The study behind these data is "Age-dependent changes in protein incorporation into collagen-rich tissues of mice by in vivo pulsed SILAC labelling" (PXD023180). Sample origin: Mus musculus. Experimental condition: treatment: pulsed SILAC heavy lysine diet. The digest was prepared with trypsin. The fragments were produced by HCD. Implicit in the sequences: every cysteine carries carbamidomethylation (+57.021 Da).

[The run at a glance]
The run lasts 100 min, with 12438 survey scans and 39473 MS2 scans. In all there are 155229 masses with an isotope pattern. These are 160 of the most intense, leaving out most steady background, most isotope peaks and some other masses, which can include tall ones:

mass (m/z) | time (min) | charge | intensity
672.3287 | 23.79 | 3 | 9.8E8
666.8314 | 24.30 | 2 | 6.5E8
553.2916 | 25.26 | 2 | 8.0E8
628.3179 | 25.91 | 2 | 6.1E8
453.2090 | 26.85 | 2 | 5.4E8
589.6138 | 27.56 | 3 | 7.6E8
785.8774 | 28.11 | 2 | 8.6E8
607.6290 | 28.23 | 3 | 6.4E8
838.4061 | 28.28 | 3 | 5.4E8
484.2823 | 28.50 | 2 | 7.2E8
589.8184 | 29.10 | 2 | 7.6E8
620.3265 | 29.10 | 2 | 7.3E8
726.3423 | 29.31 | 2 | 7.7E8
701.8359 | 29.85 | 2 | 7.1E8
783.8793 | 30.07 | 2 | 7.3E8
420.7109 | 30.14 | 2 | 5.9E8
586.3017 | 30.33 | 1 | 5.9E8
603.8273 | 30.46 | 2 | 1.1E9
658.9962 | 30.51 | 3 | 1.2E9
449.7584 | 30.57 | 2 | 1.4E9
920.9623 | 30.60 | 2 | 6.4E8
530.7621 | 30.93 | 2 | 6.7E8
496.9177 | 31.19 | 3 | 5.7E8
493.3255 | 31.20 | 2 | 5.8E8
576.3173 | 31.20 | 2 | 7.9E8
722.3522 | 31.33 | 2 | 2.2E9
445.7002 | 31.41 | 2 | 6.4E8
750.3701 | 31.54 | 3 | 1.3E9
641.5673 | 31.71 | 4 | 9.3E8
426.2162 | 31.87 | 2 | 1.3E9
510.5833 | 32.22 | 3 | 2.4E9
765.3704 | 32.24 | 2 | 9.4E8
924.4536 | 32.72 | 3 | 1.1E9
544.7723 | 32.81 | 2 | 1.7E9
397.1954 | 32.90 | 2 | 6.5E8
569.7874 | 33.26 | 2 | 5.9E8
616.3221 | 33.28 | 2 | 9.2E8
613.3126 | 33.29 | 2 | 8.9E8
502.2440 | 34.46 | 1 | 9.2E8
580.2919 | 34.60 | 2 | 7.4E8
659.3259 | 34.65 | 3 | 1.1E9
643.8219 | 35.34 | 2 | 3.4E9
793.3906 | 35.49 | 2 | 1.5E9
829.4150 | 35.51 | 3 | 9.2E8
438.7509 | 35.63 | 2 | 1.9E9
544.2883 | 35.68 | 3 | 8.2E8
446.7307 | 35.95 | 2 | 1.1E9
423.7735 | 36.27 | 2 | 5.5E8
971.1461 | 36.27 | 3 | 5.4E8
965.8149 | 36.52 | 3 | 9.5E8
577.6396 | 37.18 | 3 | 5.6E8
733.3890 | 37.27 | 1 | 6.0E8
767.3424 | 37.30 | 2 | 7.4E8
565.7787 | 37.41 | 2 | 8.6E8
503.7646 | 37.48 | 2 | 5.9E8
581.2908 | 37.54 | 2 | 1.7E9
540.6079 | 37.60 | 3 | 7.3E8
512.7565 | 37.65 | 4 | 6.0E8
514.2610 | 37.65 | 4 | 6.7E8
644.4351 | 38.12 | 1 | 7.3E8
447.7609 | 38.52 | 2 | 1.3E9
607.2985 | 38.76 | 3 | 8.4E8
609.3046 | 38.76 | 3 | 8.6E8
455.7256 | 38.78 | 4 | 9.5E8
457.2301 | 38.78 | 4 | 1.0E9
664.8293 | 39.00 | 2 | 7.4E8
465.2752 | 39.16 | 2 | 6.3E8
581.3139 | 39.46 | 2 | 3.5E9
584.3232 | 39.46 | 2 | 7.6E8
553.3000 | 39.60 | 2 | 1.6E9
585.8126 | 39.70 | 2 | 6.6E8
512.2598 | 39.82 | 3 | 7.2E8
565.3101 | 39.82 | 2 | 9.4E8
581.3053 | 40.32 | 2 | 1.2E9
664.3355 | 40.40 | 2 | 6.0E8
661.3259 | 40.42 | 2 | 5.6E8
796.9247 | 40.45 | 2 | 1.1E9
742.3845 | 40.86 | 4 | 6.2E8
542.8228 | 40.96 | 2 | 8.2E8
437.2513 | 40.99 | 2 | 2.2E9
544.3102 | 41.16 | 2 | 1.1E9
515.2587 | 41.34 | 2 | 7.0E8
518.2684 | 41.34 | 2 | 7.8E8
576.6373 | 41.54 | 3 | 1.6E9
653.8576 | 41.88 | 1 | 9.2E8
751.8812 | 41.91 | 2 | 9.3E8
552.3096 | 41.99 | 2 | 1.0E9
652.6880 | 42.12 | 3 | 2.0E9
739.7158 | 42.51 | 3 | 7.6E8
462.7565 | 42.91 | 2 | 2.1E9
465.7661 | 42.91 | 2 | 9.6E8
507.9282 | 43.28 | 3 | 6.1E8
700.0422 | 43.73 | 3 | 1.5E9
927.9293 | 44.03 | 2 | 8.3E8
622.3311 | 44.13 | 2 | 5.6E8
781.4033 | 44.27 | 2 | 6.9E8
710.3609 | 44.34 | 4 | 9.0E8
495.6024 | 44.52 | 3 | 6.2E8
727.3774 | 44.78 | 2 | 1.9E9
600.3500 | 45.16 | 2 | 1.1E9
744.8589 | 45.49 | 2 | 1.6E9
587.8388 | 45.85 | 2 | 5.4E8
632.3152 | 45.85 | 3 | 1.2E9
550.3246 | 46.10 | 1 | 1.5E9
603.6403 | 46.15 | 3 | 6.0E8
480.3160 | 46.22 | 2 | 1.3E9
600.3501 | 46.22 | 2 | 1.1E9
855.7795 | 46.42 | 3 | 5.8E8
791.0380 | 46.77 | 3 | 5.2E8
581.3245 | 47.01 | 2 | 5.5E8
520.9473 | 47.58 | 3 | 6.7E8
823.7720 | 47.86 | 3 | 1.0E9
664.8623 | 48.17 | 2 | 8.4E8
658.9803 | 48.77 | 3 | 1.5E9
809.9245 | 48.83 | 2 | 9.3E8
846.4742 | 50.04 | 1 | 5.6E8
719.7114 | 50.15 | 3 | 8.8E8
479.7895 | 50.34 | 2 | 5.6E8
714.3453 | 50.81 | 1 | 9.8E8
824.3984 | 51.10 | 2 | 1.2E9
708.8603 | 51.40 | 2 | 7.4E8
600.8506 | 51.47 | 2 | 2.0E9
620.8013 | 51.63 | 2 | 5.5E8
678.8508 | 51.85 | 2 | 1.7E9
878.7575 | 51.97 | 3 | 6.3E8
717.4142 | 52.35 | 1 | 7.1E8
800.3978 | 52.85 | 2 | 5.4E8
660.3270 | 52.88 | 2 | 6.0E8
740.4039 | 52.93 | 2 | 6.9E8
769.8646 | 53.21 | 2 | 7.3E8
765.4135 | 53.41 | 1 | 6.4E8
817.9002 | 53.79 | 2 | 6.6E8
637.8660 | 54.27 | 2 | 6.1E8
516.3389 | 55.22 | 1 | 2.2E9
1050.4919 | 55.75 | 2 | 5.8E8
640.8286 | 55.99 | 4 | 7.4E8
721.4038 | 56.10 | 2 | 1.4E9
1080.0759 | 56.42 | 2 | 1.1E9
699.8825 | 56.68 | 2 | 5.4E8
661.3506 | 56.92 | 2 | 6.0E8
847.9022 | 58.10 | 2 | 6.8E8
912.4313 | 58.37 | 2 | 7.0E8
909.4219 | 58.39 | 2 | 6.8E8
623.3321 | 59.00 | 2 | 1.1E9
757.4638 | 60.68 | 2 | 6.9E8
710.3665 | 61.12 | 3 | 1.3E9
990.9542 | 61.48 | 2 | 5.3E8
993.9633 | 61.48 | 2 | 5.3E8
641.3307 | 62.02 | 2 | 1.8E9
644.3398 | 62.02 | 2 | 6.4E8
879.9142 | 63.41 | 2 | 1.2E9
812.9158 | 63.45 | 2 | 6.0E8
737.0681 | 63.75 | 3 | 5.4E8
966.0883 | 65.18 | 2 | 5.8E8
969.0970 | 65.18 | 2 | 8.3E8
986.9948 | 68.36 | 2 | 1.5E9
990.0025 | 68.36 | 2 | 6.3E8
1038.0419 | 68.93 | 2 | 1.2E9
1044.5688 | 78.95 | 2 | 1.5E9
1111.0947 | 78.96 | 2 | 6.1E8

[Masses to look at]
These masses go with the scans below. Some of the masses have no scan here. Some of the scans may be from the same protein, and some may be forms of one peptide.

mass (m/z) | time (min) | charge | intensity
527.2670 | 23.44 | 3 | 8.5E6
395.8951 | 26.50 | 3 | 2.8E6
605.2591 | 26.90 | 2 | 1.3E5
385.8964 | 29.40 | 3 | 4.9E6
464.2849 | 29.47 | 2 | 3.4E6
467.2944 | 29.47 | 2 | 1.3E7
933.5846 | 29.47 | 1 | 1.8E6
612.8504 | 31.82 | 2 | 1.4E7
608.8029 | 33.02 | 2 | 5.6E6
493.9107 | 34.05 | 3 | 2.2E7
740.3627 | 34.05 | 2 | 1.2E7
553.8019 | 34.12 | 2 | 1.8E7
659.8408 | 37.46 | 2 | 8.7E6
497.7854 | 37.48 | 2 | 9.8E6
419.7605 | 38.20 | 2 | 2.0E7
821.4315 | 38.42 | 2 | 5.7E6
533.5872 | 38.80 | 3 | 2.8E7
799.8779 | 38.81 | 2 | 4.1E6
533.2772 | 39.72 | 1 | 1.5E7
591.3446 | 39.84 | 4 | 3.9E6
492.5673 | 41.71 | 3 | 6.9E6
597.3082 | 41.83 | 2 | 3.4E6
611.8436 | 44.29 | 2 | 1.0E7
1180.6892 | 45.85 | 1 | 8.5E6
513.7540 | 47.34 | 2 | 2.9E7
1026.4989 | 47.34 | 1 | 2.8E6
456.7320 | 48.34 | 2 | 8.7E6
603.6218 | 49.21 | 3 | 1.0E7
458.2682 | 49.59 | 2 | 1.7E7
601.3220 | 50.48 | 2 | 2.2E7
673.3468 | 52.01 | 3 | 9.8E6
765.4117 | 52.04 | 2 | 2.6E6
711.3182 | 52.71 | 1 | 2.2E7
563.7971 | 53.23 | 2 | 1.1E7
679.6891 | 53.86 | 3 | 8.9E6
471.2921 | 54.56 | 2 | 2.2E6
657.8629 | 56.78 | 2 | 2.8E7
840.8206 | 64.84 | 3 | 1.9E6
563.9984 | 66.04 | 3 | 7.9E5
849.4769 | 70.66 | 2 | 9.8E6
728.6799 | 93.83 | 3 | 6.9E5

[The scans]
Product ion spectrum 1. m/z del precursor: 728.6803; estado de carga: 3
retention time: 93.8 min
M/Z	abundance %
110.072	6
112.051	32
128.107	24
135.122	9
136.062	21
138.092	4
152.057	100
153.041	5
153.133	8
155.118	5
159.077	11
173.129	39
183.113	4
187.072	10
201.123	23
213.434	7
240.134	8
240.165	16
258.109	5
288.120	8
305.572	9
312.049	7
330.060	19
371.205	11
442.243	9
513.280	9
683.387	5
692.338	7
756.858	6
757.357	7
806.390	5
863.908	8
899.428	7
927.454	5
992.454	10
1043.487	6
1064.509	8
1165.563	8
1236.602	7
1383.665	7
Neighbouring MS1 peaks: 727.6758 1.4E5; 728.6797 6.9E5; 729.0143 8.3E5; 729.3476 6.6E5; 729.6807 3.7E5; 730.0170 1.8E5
Sequence: VTGEADVEFATHEDAVAAMSK[Label:13C(6)]
Certainty: 99%
Peak annotations: 153.13 y1, 240.17 y2, 371.21 y3, 442.24 y4, 513.28 y5, 683.39 y7, 927.45 y9, 1064.51 y10, 1165.56 y11, 1236.60 y12, 1383.67 y13, 692.34 y13^2, 756.86 y14^2, 806.39 y15^2, 863.91 y16^2, 899.43 y17^2, 992.45 y19^2, 201.12 b2, 135.12 y1-H2O, 183.11 b2-H2O, 240.13 b3-H2O, 173.13 a2, 159.08 internal-TG, 187.07 internal-GE, 258.11 internal-GEA, 288.12 internal-TGE, 110.07 imm H, 757.36 y14^2+i

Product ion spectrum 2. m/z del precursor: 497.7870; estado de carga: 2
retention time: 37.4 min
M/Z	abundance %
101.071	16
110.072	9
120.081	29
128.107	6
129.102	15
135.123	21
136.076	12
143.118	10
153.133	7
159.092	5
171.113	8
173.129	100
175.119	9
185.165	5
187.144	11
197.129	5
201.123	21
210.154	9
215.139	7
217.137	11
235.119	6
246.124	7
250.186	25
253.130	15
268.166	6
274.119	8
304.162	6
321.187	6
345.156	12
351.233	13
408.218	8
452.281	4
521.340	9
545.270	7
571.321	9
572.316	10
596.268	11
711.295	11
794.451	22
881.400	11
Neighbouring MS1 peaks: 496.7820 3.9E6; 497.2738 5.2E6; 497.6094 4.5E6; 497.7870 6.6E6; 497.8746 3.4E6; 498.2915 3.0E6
Sequence: TVSWAVTPK[Label:13C(6)]
Certainty: 99%
Peak annotations: 153.13 y1, 250.19 y2, 351.23 y3, 521.34 y5, 794.45 y7, 201.12 b2, 545.27 b5, 135.12 y1-H2O, 173.13 a2, 143.12 internal-AV-CO, 171.11 internal-AV, 246.12 internal-SW-CO, 274.12 internal-SW, 345.16 internal-SWA, 159.09 imm W

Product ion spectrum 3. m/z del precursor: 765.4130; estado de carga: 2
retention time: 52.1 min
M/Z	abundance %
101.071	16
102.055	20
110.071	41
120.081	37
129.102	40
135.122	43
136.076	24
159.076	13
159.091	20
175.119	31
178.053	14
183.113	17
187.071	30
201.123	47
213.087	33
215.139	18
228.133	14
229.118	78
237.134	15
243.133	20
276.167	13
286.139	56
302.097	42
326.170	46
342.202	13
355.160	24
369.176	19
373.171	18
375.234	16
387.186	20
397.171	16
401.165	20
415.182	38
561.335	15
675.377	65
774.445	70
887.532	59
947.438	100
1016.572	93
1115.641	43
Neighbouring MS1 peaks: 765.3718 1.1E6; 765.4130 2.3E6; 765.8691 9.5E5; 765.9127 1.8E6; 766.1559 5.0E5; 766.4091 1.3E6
Sequence: LDGEVELVNSVVTR
Certainty: 99%
Peak annotations: 175.12 y1, 276.17 y2, 375.23 y3, 561.34 y5, 675.38 y6, 774.45 y7, 887.53 y8, 1016.57 y9, 1115.64 y10, 229.12 b2, 286.14 b3, 415.18 b4, 397.17 b4-H2O, 201.12 a2, 387.19 a4, 159.08 internal-GE-CO, 187.07 internal-GE, 215.14 internal-EL-CO, 243.13 internal-EL, 302.10 internal-DGE, 342.20 internal-VEL, 401.17 internal-DGEV, 102.06 imm E

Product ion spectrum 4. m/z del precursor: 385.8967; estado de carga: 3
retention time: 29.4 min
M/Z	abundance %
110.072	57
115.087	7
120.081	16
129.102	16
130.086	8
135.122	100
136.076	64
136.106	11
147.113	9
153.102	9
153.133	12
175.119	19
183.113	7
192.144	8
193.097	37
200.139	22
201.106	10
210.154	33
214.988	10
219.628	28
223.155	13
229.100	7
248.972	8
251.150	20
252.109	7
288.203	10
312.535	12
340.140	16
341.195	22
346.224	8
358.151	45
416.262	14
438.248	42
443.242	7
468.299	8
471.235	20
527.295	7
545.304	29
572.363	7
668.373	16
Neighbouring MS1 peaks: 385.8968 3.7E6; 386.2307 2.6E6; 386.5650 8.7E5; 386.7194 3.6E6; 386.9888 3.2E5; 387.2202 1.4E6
Sequence: GYHLLK[Label:13C(6)]PMGK[Label:13C(6)]
Certainty: 99%
Peak annotations: 153.13 y1, 210.15 y2, 341.20 y3, 438.25 y4, 219.63 y4^2, 572.36 y5, 468.30 y8^2, 312.54 y8^3, 358.15 b3, 471.24 b4, 135.12 y1-H2O, 136.11 y1-NH3, 192.14 y2-H2O, 340.14 b3-H2O, 193.10 a2, 443.24 a4, 201.11 internal-PM-CO, 223.16 internal-HL-CO, 229.10 internal-PM, 251.15 internal-HL, 527.30 internal-YHLL, 110.07 imm H, 136.08 imm Y

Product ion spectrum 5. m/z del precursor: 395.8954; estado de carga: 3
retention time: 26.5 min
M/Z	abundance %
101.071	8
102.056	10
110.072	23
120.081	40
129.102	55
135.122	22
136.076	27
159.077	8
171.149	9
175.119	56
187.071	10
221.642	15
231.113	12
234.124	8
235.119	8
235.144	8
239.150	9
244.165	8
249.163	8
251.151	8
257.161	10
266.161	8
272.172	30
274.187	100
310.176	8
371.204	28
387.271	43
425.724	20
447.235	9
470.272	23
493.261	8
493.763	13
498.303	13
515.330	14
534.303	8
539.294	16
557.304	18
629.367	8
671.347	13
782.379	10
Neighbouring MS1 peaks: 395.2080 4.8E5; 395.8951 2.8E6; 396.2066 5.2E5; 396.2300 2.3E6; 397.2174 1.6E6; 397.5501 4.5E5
Sequence: VRDVSNQIVR
Certainty: 99%
Peak annotations: 175.12 y1, 274.19 y2, 387.27 y3, 515.33 y4, 629.37 y5, 371.20 b3, 470.27 b4, 557.30 b5, 671.35 b6, 257.16 y2-NH3, 498.30 y4-NH3, 239.15 b2-NH3, 120.08 b2-NH3^2, 539.29 b5-H2O, 782.38 b7-NH3, 101.07 imm Q

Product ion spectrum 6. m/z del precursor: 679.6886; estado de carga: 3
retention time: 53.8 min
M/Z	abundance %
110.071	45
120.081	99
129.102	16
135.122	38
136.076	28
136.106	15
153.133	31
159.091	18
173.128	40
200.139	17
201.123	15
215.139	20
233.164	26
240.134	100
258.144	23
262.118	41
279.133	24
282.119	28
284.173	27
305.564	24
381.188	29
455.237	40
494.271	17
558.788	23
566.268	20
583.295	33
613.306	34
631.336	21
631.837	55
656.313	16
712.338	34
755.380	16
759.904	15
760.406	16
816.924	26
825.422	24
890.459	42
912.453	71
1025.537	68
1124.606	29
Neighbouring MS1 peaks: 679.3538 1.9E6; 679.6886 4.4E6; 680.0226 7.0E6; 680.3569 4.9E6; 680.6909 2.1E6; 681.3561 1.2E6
Sequence: GSIFNLGSHVLSLEQGNMK[Label:13C(6)]
Certainty: 99%
Peak annotations: 153.13 y1, 284.17 y2, 455.24 y4, 583.30 y5, 712.34 y6, 825.42 y7, 912.45 y8, 1025.54 y9, 1124.61 y10, 631.34 y11^2, 759.90 y14^2, 816.92 y15^2, 890.46 y16^2, 258.14 b3, 135.12 y1-H2O, 136.11 y1-NH3, 381.19 y3-NH3, 566.27 y5-NH3, 240.13 b3-H2O, 173.13 internal-SI-CO, 201.12 internal-SI, 262.12 internal-FN, 282.12 internal-GSH, 110.07 imm H, 120.08 imm F, 760.41 y14^2+i

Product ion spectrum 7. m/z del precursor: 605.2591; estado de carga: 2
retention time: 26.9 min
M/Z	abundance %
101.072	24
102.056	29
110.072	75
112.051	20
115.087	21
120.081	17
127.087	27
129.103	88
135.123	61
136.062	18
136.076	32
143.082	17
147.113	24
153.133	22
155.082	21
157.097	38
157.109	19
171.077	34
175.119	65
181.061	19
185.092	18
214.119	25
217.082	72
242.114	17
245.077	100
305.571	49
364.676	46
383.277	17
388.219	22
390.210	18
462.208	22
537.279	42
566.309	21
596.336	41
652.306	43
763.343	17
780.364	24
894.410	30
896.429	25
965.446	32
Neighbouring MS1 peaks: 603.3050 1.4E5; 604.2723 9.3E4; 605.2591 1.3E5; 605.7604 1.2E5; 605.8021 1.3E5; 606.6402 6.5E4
Sequence: DEANQDFTNR
Certainty: 99%
Peak annotations: 175.12 y1, 390.21 y3, 537.28 y4, 652.31 y5, 780.36 y6, 894.41 y7, 965.45 y8, 245.08 b2, 157.11 y1-H2O, 763.34 y6-NH3, 217.08 a2, 101.07 imm Q, 102.06 imm E, 120.08 imm F

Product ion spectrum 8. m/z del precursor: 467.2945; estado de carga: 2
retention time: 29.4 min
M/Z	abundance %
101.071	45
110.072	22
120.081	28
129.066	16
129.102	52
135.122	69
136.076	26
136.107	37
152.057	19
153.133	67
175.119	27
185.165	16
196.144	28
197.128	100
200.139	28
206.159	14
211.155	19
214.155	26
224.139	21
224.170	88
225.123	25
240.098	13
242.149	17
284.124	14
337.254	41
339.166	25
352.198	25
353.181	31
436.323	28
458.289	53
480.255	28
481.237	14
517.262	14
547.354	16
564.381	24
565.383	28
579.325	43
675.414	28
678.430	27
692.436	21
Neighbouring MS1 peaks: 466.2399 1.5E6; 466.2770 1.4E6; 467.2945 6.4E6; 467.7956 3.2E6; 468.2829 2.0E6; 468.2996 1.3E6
Sequence: QLQQVIAK[Label:13C(6)]
Certainty: 99%
Peak annotations: 153.13 y1, 224.17 y2, 337.25 y3, 436.32 y4, 564.38 y5, 692.44 y6, 242.15 b2, 135.12 y1-H2O, 136.11 y1-NH3, 206.16 y2-H2O, 547.35 y5-NH3, 675.41 y6-NH3, 224.14 b2-H2O, 225.12 b2-NH3, 352.20 b3-H2O, 353.18 b3-NH3, 480.26 b4-H2O, 481.24 b4-NH3, 579.33 b5-H2O, 101.07 a1, 214.16 a2, 458.29 precursor-H2O^2

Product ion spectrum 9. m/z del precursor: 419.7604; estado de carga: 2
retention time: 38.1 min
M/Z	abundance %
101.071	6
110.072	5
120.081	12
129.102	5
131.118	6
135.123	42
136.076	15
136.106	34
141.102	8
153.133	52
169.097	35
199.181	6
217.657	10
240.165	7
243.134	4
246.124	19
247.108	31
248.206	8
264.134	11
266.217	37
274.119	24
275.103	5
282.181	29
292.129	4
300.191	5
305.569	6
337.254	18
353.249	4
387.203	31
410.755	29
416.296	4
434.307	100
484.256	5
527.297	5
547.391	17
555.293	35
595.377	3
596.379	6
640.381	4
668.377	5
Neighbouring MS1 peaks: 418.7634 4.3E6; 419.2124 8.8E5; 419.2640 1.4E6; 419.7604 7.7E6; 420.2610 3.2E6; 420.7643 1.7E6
Sequence: QYLPALK[Label:13C(6)]
Certainty: 99%
Peak annotations: 153.13 y1, 266.22 y2, 337.25 y3, 434.31 y4, 217.66 y4^2, 547.39 y5, 292.13 b2, 135.12 y1-H2O, 136.11 y1-NH3, 248.21 y2-H2O, 416.30 y4-H2O, 274.12 b2-H2O, 275.10 b2-NH3, 387.20 b3-H2O, 484.26 b4-H2O, 555.29 b5-H2O, 668.38 b6-H2O, 101.07 a1, 264.13 a2, 410.76 precursor-H2O^2, 141.10 internal-PA-CO, 169.10 internal-PA, 282.18 internal-LPA, 136.08 imm Y

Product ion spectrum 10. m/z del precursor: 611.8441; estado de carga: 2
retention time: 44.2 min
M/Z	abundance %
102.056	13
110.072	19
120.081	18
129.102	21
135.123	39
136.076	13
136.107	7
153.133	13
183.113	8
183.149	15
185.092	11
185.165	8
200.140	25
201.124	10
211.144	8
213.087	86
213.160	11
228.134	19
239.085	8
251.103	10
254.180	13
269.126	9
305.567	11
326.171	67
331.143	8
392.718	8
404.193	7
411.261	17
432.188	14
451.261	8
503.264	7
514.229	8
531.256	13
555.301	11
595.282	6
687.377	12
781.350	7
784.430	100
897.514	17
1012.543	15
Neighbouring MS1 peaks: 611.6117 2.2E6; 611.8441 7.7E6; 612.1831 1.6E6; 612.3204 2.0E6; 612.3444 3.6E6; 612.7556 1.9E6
Sequence: LPDLPGNYVTK[Label:13C(6)]
Certainty: 99%
Peak annotations: 153.13 y1, 254.18 y2, 687.38 y6, 784.43 y7, 392.72 y7^2, 897.51 y8, 1012.54 y9, 555.30 y10^2, 211.14 b2, 326.17 b3, 135.12 y1-H2O, 136.11 y1-NH3, 183.15 a2, 183.11 internal-VT-H2O, 185.09 internal-PD-CO, 201.12 internal-VT, 213.09 internal-PD, 269.13 internal-PGN, 432.19 internal-PGNY, 531.26 internal-PGNYV, 136.08 imm Y

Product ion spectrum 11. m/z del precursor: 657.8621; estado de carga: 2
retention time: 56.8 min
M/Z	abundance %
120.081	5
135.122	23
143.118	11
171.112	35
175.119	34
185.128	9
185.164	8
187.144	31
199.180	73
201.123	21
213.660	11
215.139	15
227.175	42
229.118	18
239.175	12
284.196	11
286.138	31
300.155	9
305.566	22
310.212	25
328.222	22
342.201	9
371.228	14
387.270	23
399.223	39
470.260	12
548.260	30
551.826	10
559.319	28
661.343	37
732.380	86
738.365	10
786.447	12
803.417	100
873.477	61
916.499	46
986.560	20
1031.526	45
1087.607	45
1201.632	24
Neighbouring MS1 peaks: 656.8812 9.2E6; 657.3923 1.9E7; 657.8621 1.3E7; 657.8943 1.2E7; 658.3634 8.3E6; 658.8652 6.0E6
Sequence: IGLDLAALNMQR
Certainty: 99%
Peak annotations: 175.12 y1, 548.26 y4, 661.34 y5, 732.38 y6, 803.42 y7, 916.50 y8, 1031.53 y9, 1201.63 y11, 171.11 b2, 284.20 b3, 399.22 b4, 143.12 a2, 371.23 a4, 185.13 internal-LA, 201.12 internal-LD-CO, 229.12 internal-LD, 286.14 internal-GLD, 300.16 internal-DLA, 342.20 internal-LDL

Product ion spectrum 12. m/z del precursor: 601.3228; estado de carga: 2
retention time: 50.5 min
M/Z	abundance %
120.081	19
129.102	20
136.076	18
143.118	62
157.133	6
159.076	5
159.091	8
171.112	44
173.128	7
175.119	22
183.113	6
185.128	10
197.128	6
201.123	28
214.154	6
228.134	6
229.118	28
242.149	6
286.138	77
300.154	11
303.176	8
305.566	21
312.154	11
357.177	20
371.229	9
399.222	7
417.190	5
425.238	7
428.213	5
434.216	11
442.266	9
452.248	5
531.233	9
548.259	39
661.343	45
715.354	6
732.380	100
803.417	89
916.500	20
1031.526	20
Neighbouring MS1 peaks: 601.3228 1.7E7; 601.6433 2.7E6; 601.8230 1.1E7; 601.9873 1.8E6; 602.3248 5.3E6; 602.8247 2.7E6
Against scan 11, the neutral mass is about 113.08 Da lighter. Shared peaks include scan 11's y1, y4, y5, y6, y7, y8 and y9. Moved by the same mass: scan 11's b3 to 171.11 (b2 here), b4 to 286.14 (b3 here).
Sequence: GLDLAALNMQR
Certainty: 99%
Peak annotations: 175.12 y1, 303.18 y2, 434.22 y3, 548.26 y4, 661.34 y5, 732.38 y6, 803.42 y7, 916.50 y8, 1031.53 y9, 171.11 b2, 286.14 b3, 399.22 b4, 417.19 y3-NH3, 531.23 y4-NH3, 715.35 y6-NH3, 452.25 b5-H2O, 143.12 a2, 371.23 a4, 157.13 internal-LA-CO, 185.13 internal-LA, 201.12 internal-LD-CO, 228.13 internal-LN, 229.12 internal-LD, 300.15 internal-DLA

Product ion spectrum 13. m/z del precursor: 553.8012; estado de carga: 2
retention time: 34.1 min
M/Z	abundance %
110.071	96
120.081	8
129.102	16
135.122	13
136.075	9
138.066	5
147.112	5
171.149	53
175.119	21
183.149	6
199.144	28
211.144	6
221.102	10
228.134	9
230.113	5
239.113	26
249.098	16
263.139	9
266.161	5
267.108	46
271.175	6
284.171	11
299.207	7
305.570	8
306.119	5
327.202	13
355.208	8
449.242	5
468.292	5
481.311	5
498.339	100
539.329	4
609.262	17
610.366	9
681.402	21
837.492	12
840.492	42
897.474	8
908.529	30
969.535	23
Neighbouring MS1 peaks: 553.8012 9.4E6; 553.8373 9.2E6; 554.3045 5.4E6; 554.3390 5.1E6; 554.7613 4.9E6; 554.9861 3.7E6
Sequence: HEGGIDPILR
Certainty: 85%
Peak annotations: 175.12 y1, 498.34 y4, 840.49 y8, 969.54 y9, 267.11 b2, 609.26 b6, 271.18 y2-NH3, 481.31 y4-NH3, 249.10 b2-H2O, 306.12 b3-H2O, 239.11 a2, 183.15 internal-PI-CO, 211.14 internal-PI, 228.13 internal-GGI, 110.07 imm H

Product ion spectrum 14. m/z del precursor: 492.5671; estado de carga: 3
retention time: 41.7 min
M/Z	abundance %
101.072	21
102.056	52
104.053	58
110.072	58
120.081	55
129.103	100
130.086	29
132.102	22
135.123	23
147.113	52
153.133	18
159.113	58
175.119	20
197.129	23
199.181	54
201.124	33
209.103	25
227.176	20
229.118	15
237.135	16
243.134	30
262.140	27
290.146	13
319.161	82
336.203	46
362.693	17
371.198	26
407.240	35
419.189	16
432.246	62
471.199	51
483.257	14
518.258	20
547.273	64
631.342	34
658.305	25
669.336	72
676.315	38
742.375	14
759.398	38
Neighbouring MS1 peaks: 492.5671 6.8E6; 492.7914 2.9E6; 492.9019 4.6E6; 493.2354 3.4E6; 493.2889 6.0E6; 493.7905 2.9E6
Sequence: VVHAFDMEDLGDK
Certainty: 99%
Peak annotations: 147.11 y1, 262.14 y2, 319.16 y3, 432.25 y4, 547.27 y5, 676.32 y6, 336.20 b3, 407.24 b4, 669.34 b6, 129.10 y1-H2O, 130.09 y1-NH3, 658.31 y6-H2O, 201.12 internal-DL-CO, 209.10 internal-HA, 229.12 internal-DL, 237.14 internal-VH, 471.20 internal-HAFD, 102.06 imm E, 104.05 imm M, 110.07 imm H, 120.08 imm F

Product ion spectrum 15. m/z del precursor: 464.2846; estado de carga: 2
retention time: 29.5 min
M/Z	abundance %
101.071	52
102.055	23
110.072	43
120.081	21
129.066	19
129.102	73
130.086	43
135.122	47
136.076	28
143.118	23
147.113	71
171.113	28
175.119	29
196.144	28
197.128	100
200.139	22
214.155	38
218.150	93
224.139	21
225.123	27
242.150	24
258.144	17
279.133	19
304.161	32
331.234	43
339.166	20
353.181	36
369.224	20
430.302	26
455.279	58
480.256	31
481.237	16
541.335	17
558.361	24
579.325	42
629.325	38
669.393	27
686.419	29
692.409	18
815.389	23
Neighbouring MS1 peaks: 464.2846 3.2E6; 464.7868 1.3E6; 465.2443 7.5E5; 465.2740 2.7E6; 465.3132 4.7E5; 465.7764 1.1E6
Against scan 8, the neutral mass is about 6.02 Da lighter. The peaks in common include that scan's b2. Shifted by that mass: scan 8's y1 to 147.11, y2 to 218.15, y3 to 331.23, y4 to 430.30, y5 to 558.36.
Sequence: QLQQVIAK
Certainty: 99%
Peak annotations: 147.11 y1, 218.15 y2, 331.23 y3, 430.30 y4, 558.36 y5, 686.42 y6, 242.15 b2, 129.10 y1-H2O, 130.09 y1-NH3, 200.14 y2-H2O, 541.34 y5-NH3, 669.39 y6-NH3, 224.14 b2-H2O, 225.12 b2-NH3, 353.18 b3-NH3, 480.26 b4-H2O, 481.24 b4-NH3, 579.33 b5-H2O, 692.41 b6-H2O, 101.07 a1, 214.16 a2, 455.28 precursor-H2O^2

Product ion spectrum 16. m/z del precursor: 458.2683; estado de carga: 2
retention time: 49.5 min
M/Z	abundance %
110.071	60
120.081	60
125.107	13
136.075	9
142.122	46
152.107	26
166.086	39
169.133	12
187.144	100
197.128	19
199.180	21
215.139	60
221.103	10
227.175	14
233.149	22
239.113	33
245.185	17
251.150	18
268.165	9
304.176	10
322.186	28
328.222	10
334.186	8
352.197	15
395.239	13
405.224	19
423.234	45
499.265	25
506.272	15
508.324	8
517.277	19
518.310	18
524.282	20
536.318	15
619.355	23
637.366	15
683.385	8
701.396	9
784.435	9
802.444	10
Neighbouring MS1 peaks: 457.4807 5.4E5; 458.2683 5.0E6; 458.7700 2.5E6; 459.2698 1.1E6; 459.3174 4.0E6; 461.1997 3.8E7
Sequence: LTALHTLF
Certainty: 99%
Peak annotations: 166.09 y1, 517.28 y4, 701.40 y6, 802.44 y7, 215.14 b2, 536.32 b5, 637.37 b6, 499.27 y4-H2O, 683.39 y6-H2O, 784.44 y7-H2O, 197.13 b2-H2O, 268.17 b3-H2O, 518.31 b5-H2O, 619.36 b6-H2O, 187.14 a2, 508.32 a5, 221.10 internal-HT-H2O, 239.11 internal-HT, 251.15 internal-LH, 322.19 internal-ALH, 334.19 internal-LHT-H2O, 352.20 internal-LHT, 423.23 internal-TALH, 110.07 imm H, 120.08 imm F

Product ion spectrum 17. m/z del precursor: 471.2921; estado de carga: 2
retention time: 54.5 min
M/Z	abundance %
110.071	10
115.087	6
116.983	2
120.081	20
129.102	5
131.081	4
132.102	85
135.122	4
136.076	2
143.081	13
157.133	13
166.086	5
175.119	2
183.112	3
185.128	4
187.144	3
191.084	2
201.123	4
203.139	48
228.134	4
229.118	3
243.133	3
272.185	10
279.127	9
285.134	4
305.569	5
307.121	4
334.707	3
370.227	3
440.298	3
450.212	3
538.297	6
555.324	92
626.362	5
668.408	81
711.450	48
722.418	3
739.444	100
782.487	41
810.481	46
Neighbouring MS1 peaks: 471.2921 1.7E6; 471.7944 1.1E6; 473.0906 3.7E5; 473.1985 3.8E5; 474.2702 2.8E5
Sequence: RIGLDLAAL
Certainty: 99%
Peak annotations: 132.10 y1, 203.14 y2, 440.30 b4, 555.32 b5, 668.41 b6, 334.71 b6^2, 739.44 b7, 370.23 b7^2, 810.48 b8, 185.13 y2-H2O, 538.30 b5-NH3, 722.42 b7-NH3, 711.45 a7, 782.49 a8, 115.09 internal-AA-CO, 143.08 internal-AA, 201.12 internal-LD-CO, 229.12 internal-LD

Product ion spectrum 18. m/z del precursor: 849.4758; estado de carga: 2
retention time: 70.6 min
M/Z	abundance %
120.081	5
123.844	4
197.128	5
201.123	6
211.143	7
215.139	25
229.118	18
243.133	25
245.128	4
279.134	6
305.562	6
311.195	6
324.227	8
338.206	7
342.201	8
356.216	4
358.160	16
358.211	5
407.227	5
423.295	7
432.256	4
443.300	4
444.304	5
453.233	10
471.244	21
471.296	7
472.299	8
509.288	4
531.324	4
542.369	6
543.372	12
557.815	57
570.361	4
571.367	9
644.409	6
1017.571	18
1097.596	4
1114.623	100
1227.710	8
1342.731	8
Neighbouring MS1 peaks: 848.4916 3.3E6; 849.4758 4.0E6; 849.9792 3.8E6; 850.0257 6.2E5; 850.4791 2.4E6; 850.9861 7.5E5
Sequence: ELIDLPPFEIVTGVR
Certainty: 99%
Peak annotations: 432.26 y4, 531.32 y5, 644.41 y6, 1017.57 y9, 509.29 y9^2, 1114.62 y10, 557.82 y10^2, 1227.71 y11, 1342.73 y12, 243.13 b2, 356.22 b3, 471.24 b4, 1097.60 y10-NH3, 338.21 b3-H2O, 453.23 b4-H2O, 215.14 a2, 201.12 internal-VT, 211.14 internal-LP, 229.12 internal-ID, 245.13 internal-PF, 342.20 internal-LID, 120.08 imm F

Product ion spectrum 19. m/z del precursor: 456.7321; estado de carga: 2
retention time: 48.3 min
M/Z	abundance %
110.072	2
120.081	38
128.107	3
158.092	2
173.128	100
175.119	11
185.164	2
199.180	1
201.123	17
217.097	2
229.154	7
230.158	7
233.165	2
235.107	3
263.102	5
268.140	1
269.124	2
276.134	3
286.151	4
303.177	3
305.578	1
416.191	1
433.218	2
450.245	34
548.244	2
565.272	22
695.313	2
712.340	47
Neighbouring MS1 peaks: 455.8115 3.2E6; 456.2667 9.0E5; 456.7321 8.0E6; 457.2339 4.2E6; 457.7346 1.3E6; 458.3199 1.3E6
Sequence: SLFDFQR
Certainty: 99%
Peak annotations: 175.12 y1, 303.18 y2, 450.25 y3, 565.27 y4, 712.34 y5, 201.12 b2, 158.09 y1-NH3, 286.15 y2-NH3, 433.22 y3-NH3, 548.24 y4-NH3, 695.31 y5-NH3, 173.13 a2, 235.11 internal-FD-CO, 263.10 internal-FD, 276.13 internal-FQ, 120.08 imm F

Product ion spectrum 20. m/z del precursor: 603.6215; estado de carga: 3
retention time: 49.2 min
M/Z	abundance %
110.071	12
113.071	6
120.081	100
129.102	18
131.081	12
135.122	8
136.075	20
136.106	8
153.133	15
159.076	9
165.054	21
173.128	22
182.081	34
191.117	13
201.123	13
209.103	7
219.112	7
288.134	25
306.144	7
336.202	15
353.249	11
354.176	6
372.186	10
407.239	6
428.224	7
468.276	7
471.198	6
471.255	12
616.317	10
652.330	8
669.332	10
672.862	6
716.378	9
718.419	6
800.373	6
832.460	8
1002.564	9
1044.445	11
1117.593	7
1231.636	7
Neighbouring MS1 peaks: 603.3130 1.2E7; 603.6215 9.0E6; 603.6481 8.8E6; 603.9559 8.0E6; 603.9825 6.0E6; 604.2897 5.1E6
Against scan 14, this peptide measures about 333.16 Da heavier. Shared peaks include that scan's b3, b4 and b6. Moved by the same mass: that scan's y3 to 652.33 (y6 here).
Sequence: VVHAFDMEDLGDKAVY
Certainty: 90%
Peak annotations: 182.08 y1, 652.33 y6, 336.20 b3, 407.24 b4, 669.33 b6, 800.37 b7, 1044.45 b9, 191.12 internal-AF-CO, 209.10 internal-HA, 219.11 internal-AF, 372.19 internal-GDKA, 471.20 internal-HAFD, 110.07 imm H, 120.08 imm F, 136.08 imm Y

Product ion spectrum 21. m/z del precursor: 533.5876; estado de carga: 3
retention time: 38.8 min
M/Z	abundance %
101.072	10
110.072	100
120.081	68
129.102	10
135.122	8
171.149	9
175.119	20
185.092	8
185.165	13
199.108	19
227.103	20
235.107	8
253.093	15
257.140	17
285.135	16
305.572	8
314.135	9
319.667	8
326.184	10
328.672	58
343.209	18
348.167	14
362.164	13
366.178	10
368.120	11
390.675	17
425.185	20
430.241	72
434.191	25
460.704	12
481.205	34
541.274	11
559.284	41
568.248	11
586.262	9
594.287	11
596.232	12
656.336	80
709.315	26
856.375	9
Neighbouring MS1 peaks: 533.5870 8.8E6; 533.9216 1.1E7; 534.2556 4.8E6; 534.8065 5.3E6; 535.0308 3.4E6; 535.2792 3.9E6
Sequence: IDHDLDFSPESPAR
Certainty: 99%
Peak annotations: 175.12 y1, 343.21 y3, 430.24 y4, 559.28 y5, 656.34 y6, 328.67 y6^2, 366.18 b3, 481.21 b4, 594.29 b5, 709.32 b6, 856.38 b7, 326.18 y3-NH3, 541.27 y5-H2O, 319.67 y6-H2O^2, 348.17 b3-H2O, 185.09 internal-SP, 199.11 internal-PE-CO, 227.10 internal-PE, 235.11 internal-FS, 253.09 internal-DH, 314.14 internal-SPE, 368.12 internal-DHD, 110.07 imm H, 120.08 imm F

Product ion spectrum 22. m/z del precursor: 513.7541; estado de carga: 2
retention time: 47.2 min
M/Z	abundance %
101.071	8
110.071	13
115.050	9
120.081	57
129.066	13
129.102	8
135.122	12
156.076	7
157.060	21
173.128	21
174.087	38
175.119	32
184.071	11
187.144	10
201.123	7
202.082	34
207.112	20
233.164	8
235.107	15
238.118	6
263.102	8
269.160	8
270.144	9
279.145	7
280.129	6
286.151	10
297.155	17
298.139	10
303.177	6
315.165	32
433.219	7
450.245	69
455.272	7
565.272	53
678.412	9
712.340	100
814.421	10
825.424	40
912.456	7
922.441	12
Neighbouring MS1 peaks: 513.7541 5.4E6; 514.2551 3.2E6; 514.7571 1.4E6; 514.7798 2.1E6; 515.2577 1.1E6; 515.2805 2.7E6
Relative to scan 19, this peptide measures about 114.04 Da heavier. The peaks in common include that scan's y1, y2, y3, y4 and y5. Shifted by that mass: that scan's b2 to 315.17 (b3 here).
Sequence: NSLFDFQR
Certainty: 99%
Peak annotations: 175.12 y1, 303.18 y2, 450.25 y3, 565.27 y4, 712.34 y5, 825.42 y6, 912.46 y7, 202.08 b2, 315.17 b3, 286.15 y2-NH3, 433.22 y3-NH3, 184.07 b2-H2O, 297.16 b3-H2O, 298.14 b3-NH3, 174.09 a2, 173.13 internal-SL-CO, 201.12 internal-SL, 235.11 internal-FD-CO, 263.10 internal-FD, 101.07 imm Q, 120.08 imm F

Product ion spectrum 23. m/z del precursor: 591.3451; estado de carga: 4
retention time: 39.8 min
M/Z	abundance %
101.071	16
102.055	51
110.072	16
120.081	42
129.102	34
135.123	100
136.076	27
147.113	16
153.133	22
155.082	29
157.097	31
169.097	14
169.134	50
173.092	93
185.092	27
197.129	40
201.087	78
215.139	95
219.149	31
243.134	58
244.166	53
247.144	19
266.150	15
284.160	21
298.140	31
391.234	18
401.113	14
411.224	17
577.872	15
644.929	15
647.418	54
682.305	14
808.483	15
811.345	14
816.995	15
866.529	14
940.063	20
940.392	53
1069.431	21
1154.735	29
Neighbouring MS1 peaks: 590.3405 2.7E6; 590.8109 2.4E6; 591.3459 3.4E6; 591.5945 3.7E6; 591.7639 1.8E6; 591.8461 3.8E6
Sequence: AESPVFVQTDK[Label:13C(6)]PIYK[Label:13C(6)]PGQIVK[Label:13C(6)]
Certainty: 90%
Peak annotations: 153.13 y1, 647.42 y6, 1154.74 y10, 577.87 y10^2, 644.93 y11^2, 817.00 y14^2, 866.53 y15^2, 940.06 y16^2, 201.09 b2, 135.12 y1-H2O, 808.48 y14-NH3^2, 173.09 a2, 266.15 internal-SPV-H2O, 284.16 internal-SPV, 101.07 imm Q, 102.06 imm E, 120.08 imm F, 136.08 imm Y

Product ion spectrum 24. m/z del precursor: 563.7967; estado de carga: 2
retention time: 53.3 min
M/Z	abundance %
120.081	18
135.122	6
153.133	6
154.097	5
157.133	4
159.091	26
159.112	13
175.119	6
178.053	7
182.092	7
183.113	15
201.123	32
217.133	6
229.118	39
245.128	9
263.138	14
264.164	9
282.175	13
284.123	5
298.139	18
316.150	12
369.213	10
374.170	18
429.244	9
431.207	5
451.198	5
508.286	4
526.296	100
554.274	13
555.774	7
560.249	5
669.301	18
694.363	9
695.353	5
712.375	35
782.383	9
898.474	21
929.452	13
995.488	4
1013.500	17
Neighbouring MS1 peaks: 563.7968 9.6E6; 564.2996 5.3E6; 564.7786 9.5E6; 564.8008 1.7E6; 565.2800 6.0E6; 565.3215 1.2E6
Sequence: IDSVWPFEK[Label:13C(6)]
Certainty: 99%
Peak annotations: 153.13 y1, 282.18 y2, 429.24 y3, 526.30 y4, 712.38 y5, 898.47 y7, 1013.50 y8, 229.12 b2, 316.15 b3, 135.12 y1-H2O, 264.16 y2-H2O, 508.29 y4-H2O, 694.36 y5-H2O, 695.35 y5-NH3, 995.49 y8-H2O, 298.14 b3-H2O, 201.12 a2, 217.13 internal-PF-CO, 245.13 internal-PF, 374.17 internal-PFE, 431.21 internal-WPF, 560.25 internal-WPFE, 120.08 imm F, 159.09 imm W

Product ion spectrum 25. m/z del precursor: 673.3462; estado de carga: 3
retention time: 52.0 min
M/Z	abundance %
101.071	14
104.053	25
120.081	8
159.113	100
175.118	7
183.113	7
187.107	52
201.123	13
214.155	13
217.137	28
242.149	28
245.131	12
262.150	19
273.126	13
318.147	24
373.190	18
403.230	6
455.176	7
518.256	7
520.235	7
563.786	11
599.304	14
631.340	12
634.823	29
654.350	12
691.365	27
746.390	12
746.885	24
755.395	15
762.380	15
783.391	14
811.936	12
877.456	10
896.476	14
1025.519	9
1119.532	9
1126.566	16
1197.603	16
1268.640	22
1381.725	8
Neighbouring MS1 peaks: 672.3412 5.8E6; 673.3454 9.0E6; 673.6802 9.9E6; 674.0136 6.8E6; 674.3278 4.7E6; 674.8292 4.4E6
Sequence: unidentified

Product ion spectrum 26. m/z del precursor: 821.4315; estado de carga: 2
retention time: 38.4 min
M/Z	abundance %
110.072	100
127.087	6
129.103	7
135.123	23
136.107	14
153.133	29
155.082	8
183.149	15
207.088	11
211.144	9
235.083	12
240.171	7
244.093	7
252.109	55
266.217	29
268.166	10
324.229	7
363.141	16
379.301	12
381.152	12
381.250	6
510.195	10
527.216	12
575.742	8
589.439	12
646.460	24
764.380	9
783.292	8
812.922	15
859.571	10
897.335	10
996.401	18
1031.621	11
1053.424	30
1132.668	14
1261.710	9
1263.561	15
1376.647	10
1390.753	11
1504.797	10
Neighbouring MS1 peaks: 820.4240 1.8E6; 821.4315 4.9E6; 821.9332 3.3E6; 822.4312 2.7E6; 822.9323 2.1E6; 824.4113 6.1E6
Sequence: HNEETGDNVGPLIIK[Label:13C(6)]
Certainty: 99%
Peak annotations: 153.13 y1, 266.22 y2, 379.30 y3, 589.44 y5, 646.46 y6, 859.57 y8, 1031.62 y10, 1132.67 y11, 1261.71 y12, 1390.75 y13, 1504.80 y14, 252.11 b2, 381.15 b3, 510.20 b4, 783.29 b7, 897.34 b8, 996.40 b9, 1053.42 b10, 527.22 b10^2, 575.74 b11^2, 1263.56 b12, 1376.65 b13, 135.12 y1-H2O, 136.11 y1-NH3, 235.08 b2-NH3, 363.14 b3-H2O, 812.92 precursor-NH3^2, 127.09 internal-GP-CO, 155.08 internal-GP, 183.15 internal-PL-CO, 211.14 internal-PL, 244.09 internal-NE, 268.17 internal-GPL, 324.23 internal-PLI, 381.25 internal-GPLI, 110.07 imm H

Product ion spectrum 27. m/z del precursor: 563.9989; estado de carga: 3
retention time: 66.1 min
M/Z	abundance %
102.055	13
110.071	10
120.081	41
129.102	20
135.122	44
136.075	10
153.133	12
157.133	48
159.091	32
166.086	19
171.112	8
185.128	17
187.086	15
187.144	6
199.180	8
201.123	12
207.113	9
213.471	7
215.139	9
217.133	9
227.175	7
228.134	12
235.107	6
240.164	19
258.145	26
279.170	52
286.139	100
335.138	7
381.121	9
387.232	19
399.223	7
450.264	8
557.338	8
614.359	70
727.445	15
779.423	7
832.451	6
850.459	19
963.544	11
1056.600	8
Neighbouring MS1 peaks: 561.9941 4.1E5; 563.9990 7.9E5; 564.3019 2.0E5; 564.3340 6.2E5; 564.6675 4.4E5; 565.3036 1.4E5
Sequence: ALTDK[Label:13C(6)]VTDLLGGLFSK[Label:13C(6)]
Certainty: 99%
Peak annotations: 153.13 y1, 240.16 y2, 387.23 y3, 557.34 y5, 279.17 y5^2, 614.36 y6, 727.45 y7, 1056.60 y10, 185.13 b2, 850.46 b8, 963.54 b9, 135.12 y1-H2O, 832.45 b8-H2O, 157.13 a2, 171.11 internal-LG, 187.14 internal-LT-CO, 199.18 internal-LL-CO, 201.12 internal-VT, 207.11 internal-FS-CO, 215.14 internal-LT, 227.18 internal-LL, 228.13 internal-LGG, 235.11 internal-FS, 399.22 internal-DLLG, 450.26 internal-TDK[Label:13C(6)]V, 120.08 imm F

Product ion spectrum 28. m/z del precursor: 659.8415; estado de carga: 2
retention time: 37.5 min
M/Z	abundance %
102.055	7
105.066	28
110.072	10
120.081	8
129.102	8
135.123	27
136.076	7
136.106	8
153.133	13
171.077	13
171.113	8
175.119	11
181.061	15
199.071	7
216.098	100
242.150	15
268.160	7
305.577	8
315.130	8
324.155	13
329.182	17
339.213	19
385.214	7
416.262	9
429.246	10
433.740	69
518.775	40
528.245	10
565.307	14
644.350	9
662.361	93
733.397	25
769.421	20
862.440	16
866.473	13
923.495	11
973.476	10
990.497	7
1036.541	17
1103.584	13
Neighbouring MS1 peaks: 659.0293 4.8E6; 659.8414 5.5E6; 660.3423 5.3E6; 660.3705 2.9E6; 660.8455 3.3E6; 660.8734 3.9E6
Sequence: SQLQEAPPEWK[Label:13C(6)]
Certainty: 99%
Peak annotations: 153.13 y1, 339.21 y2, 565.31 y4, 662.36 y5, 733.40 y6, 862.44 y7, 990.50 y8, 1103.58 y9, 216.10 b2, 329.18 b3, 135.12 y1-H2O, 136.11 y1-NH3, 644.35 y5-H2O, 973.48 y8-NH3, 199.07 b2-NH3, 242.15 internal-QL, 324.16 internal-PPE, 102.06 imm E

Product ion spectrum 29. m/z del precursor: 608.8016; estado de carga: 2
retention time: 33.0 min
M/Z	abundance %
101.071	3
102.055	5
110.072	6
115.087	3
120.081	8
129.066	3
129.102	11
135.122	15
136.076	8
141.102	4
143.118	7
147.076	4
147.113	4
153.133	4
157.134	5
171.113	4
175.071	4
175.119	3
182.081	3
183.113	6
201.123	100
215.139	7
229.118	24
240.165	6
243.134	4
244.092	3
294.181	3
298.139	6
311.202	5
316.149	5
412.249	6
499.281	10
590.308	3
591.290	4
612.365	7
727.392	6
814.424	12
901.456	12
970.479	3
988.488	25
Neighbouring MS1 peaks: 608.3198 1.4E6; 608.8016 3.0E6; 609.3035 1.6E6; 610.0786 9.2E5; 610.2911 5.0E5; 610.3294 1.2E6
Sequence: DLSSSDLSTASK[Label:13C(6)]
Certainty: 99%
Peak annotations: 153.13 y1, 240.17 y2, 311.20 y3, 412.25 y4, 499.28 y5, 612.37 y6, 727.39 y7, 814.42 y8, 901.46 y9, 988.49 y10, 229.12 b2, 316.15 b3, 135.12 y1-H2O, 970.48 y10-H2O, 298.14 b3-H2O, 201.12 a2, 147.08 internal-SS-CO, 175.07 internal-SS

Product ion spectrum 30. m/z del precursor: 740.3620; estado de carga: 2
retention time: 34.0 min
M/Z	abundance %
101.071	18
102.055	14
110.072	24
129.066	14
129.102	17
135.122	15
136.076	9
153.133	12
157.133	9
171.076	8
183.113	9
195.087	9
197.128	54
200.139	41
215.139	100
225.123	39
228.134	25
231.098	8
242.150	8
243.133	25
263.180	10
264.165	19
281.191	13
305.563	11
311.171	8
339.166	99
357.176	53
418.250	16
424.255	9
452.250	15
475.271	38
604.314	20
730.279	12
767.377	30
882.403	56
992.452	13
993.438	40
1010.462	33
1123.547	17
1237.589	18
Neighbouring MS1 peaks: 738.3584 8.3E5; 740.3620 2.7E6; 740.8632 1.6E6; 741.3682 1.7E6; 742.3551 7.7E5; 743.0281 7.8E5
Sequence: EINLQDYEGHQK[Label:13C(6)]
Certainty: 99%
Peak annotations: 153.13 y1, 281.19 y2, 418.25 y3, 475.27 y4, 604.31 y5, 767.38 y6, 882.40 y7, 1010.46 y8, 1123.55 y9, 1237.59 y10, 243.13 b2, 357.18 b3, 135.12 y1-H2O, 263.18 y2-H2O, 264.17 y2-NH3, 992.45 y8-H2O, 993.44 y8-NH3, 225.12 b2-H2O, 339.17 b3-H2O, 452.25 b4-H2O, 102.06 a1, 215.14 a2, 195.09 internal-GH, 200.14 internal-IN-CO, 228.13 internal-IN, 242.15 internal-LQ, 101.07 imm Q, 110.07 imm H, 136.08 imm Y

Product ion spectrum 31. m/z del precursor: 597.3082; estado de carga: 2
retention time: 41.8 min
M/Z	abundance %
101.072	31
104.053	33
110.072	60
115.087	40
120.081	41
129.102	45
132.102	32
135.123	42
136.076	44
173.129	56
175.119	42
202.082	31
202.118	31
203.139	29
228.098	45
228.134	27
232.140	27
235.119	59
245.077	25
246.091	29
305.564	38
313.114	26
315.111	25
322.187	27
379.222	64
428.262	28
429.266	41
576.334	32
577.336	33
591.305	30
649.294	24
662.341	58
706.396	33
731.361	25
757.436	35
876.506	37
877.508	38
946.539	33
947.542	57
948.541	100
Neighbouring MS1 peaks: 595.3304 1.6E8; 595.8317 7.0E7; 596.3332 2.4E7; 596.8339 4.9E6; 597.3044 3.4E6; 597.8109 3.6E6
Sequence: HPWLGASNQAL
Certainty: 99%
Peak annotations: 132.10 y1, 203.14 y2, 235.12 b2, 591.31 b5, 662.34 b6, 731.36 b7-H2O, 101.07 imm Q, 110.07 imm H

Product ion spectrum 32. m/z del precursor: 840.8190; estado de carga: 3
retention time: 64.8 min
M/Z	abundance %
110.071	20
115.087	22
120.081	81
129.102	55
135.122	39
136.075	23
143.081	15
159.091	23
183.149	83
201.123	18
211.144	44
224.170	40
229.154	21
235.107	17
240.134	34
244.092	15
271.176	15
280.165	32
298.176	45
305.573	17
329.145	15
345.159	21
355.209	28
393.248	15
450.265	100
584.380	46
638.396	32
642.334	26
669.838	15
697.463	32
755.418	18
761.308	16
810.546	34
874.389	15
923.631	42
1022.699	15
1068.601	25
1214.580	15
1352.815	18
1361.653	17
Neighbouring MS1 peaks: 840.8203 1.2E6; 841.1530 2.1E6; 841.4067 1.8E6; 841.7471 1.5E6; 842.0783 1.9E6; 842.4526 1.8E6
Sequence: AAPLSLCALTAVDQSVLLLK[Label:13C(6)]PEAK[Label:13C(6)]
Certainty: 90%
Peak annotations: 224.17 y2, 450.27 y4, 584.38 y5, 697.46 y6, 810.55 y7, 923.63 y8, 1022.70 y9, 1352.82 y12, 143.08 b2, 240.13 b3, 135.12 y1-H2O, 115.09 a2, 280.17 internal-PLS-H2O, 298.18 internal-PLS, 345.16 internal-LCA

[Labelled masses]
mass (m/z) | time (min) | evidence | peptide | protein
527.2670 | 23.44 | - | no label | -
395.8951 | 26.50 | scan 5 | VRDVSNQIVR | Epx
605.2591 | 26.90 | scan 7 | DEANQDFTNR | Fga
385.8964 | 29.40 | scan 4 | GYHLLK[Label:13C(6)]PMGK[Label:13C(6)] | Vat1
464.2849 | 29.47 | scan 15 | QLQQVIAK | Fga
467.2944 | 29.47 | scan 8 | QLQQVIAK[Label:13C(6)] | Fga
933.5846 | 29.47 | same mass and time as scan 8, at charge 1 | QLQQVIAK[Label:13C(6)] | Fga
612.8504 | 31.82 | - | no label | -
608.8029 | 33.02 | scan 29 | DLSSSDLSTASK[Label:13C(6)] | Pzp
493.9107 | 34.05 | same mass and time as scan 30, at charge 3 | EINLQDYEGHQK[Label:13C(6)] | Fga
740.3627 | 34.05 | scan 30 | EINLQDYEGHQK[Label:13C(6)] | Fga
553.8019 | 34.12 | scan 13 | HEGGIDPILR | Epx
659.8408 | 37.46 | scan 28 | SQLQEAPPEWK[Label:13C(6)] | Fga
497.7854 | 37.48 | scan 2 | TVSWAVTPK[Label:13C(6)] | Pzp
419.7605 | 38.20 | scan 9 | QYLPALK[Label:13C(6)] | Fga
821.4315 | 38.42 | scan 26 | HNEETGDNVGPLIIK[Label:13C(6)] | Cisd1
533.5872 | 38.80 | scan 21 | IDHDLDFSPESPAR | Epx
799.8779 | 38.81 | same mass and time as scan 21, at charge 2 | IDHDLDFSPESPAR | Epx
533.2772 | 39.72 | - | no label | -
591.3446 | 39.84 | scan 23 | AESPVFVQTDK[Label:13C(6)]PIYK[Label:13C(6)]PGQIVK[Label:13C(6)] | Pzp
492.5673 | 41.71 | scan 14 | VVHAFDMEDLGDK | Cisd1
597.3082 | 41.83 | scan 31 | HPWLGASNQAL | Epx
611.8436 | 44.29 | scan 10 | LPDLPGNYVTK[Label:13C(6)] | Pzp
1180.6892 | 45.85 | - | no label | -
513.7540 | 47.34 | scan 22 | NSLFDFQR | Fga
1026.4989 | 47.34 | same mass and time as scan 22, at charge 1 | NSLFDFQR | Fga
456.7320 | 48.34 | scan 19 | SLFDFQR | Fga
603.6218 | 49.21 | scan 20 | VVHAFDMEDLGDKAVY | Cisd1
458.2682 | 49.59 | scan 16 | LTALHTLF | Epx
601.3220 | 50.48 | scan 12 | GLDLAALNMQR | Epx
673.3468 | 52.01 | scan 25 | no label | -
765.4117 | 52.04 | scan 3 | LDGEVELVNSVVTR | Vat1
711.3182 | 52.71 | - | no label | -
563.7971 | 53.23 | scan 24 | IDSVWPFEK[Label:13C(6)] | Vat1
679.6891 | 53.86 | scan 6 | GSIFNLGSHVLSLEQGNMK[Label:13C(6)] | Pzp
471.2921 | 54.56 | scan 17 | RIGLDLAAL | Epx
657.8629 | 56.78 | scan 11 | IGLDLAALNMQR | Epx
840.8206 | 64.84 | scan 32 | AAPLSLCALTAVDQSVLLLK[Label:13C(6)]PEAK[Label:13C(6)] | Pzp
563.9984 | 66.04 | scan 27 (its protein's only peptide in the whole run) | ALTDK[Label:13C(6)]VTDLLGGLFSK[Label:13C(6)] | Timm44 (rests on one peptide)
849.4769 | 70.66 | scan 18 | ELIDLPPFEIVTGVR | Apobec2
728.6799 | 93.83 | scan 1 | VTGEADVEFATHEDAVAAMSK[Label:13C(6)] | Hnrnph1

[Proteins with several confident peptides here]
- Scans 2, 6, 10, 23, 29 and 32: 6 peptides of Pregnancy zone protein (Pzp, Q61838). These scans cover residues 123-143, 502-520, 588-611, 867-875, 1240-1251 and 1323-1333 of its 1495 residues.
- Scans 3, 4 and 24: 3 peptides of Synaptic vesicle membrane protein VAT-1 homolog (Vat1, Q62465). These scans cover residues 285-294, 344-357 and 371-379 of its 406 residues.
- Scans 5, 11, 12, 13, 16, 17, 21 and 31: 8 peptides of Eosinophil peroxidase (Epx, P49290). These scans cover residues 158-168, 200-209, 232-245, 385-392, 512-521 and 551-563 of its 716 residues.
- Scans 7, 8, 9, 15, 19, 22, 28 and 30: 7 peptides of Fibrinogen alpha chain (Fga, E9PV24). These scans cover residues 76-85, 91-98, 192-211, 220-226 and 240-250 of its 789 residues.
- Scans 14, 20 and 26: 3 peptides of CDGSH iron-sulfur domain-containing protein 1 (Cisd1, Q91WS0). These scans cover residues 56-71 and 90-104 of its 108 residues.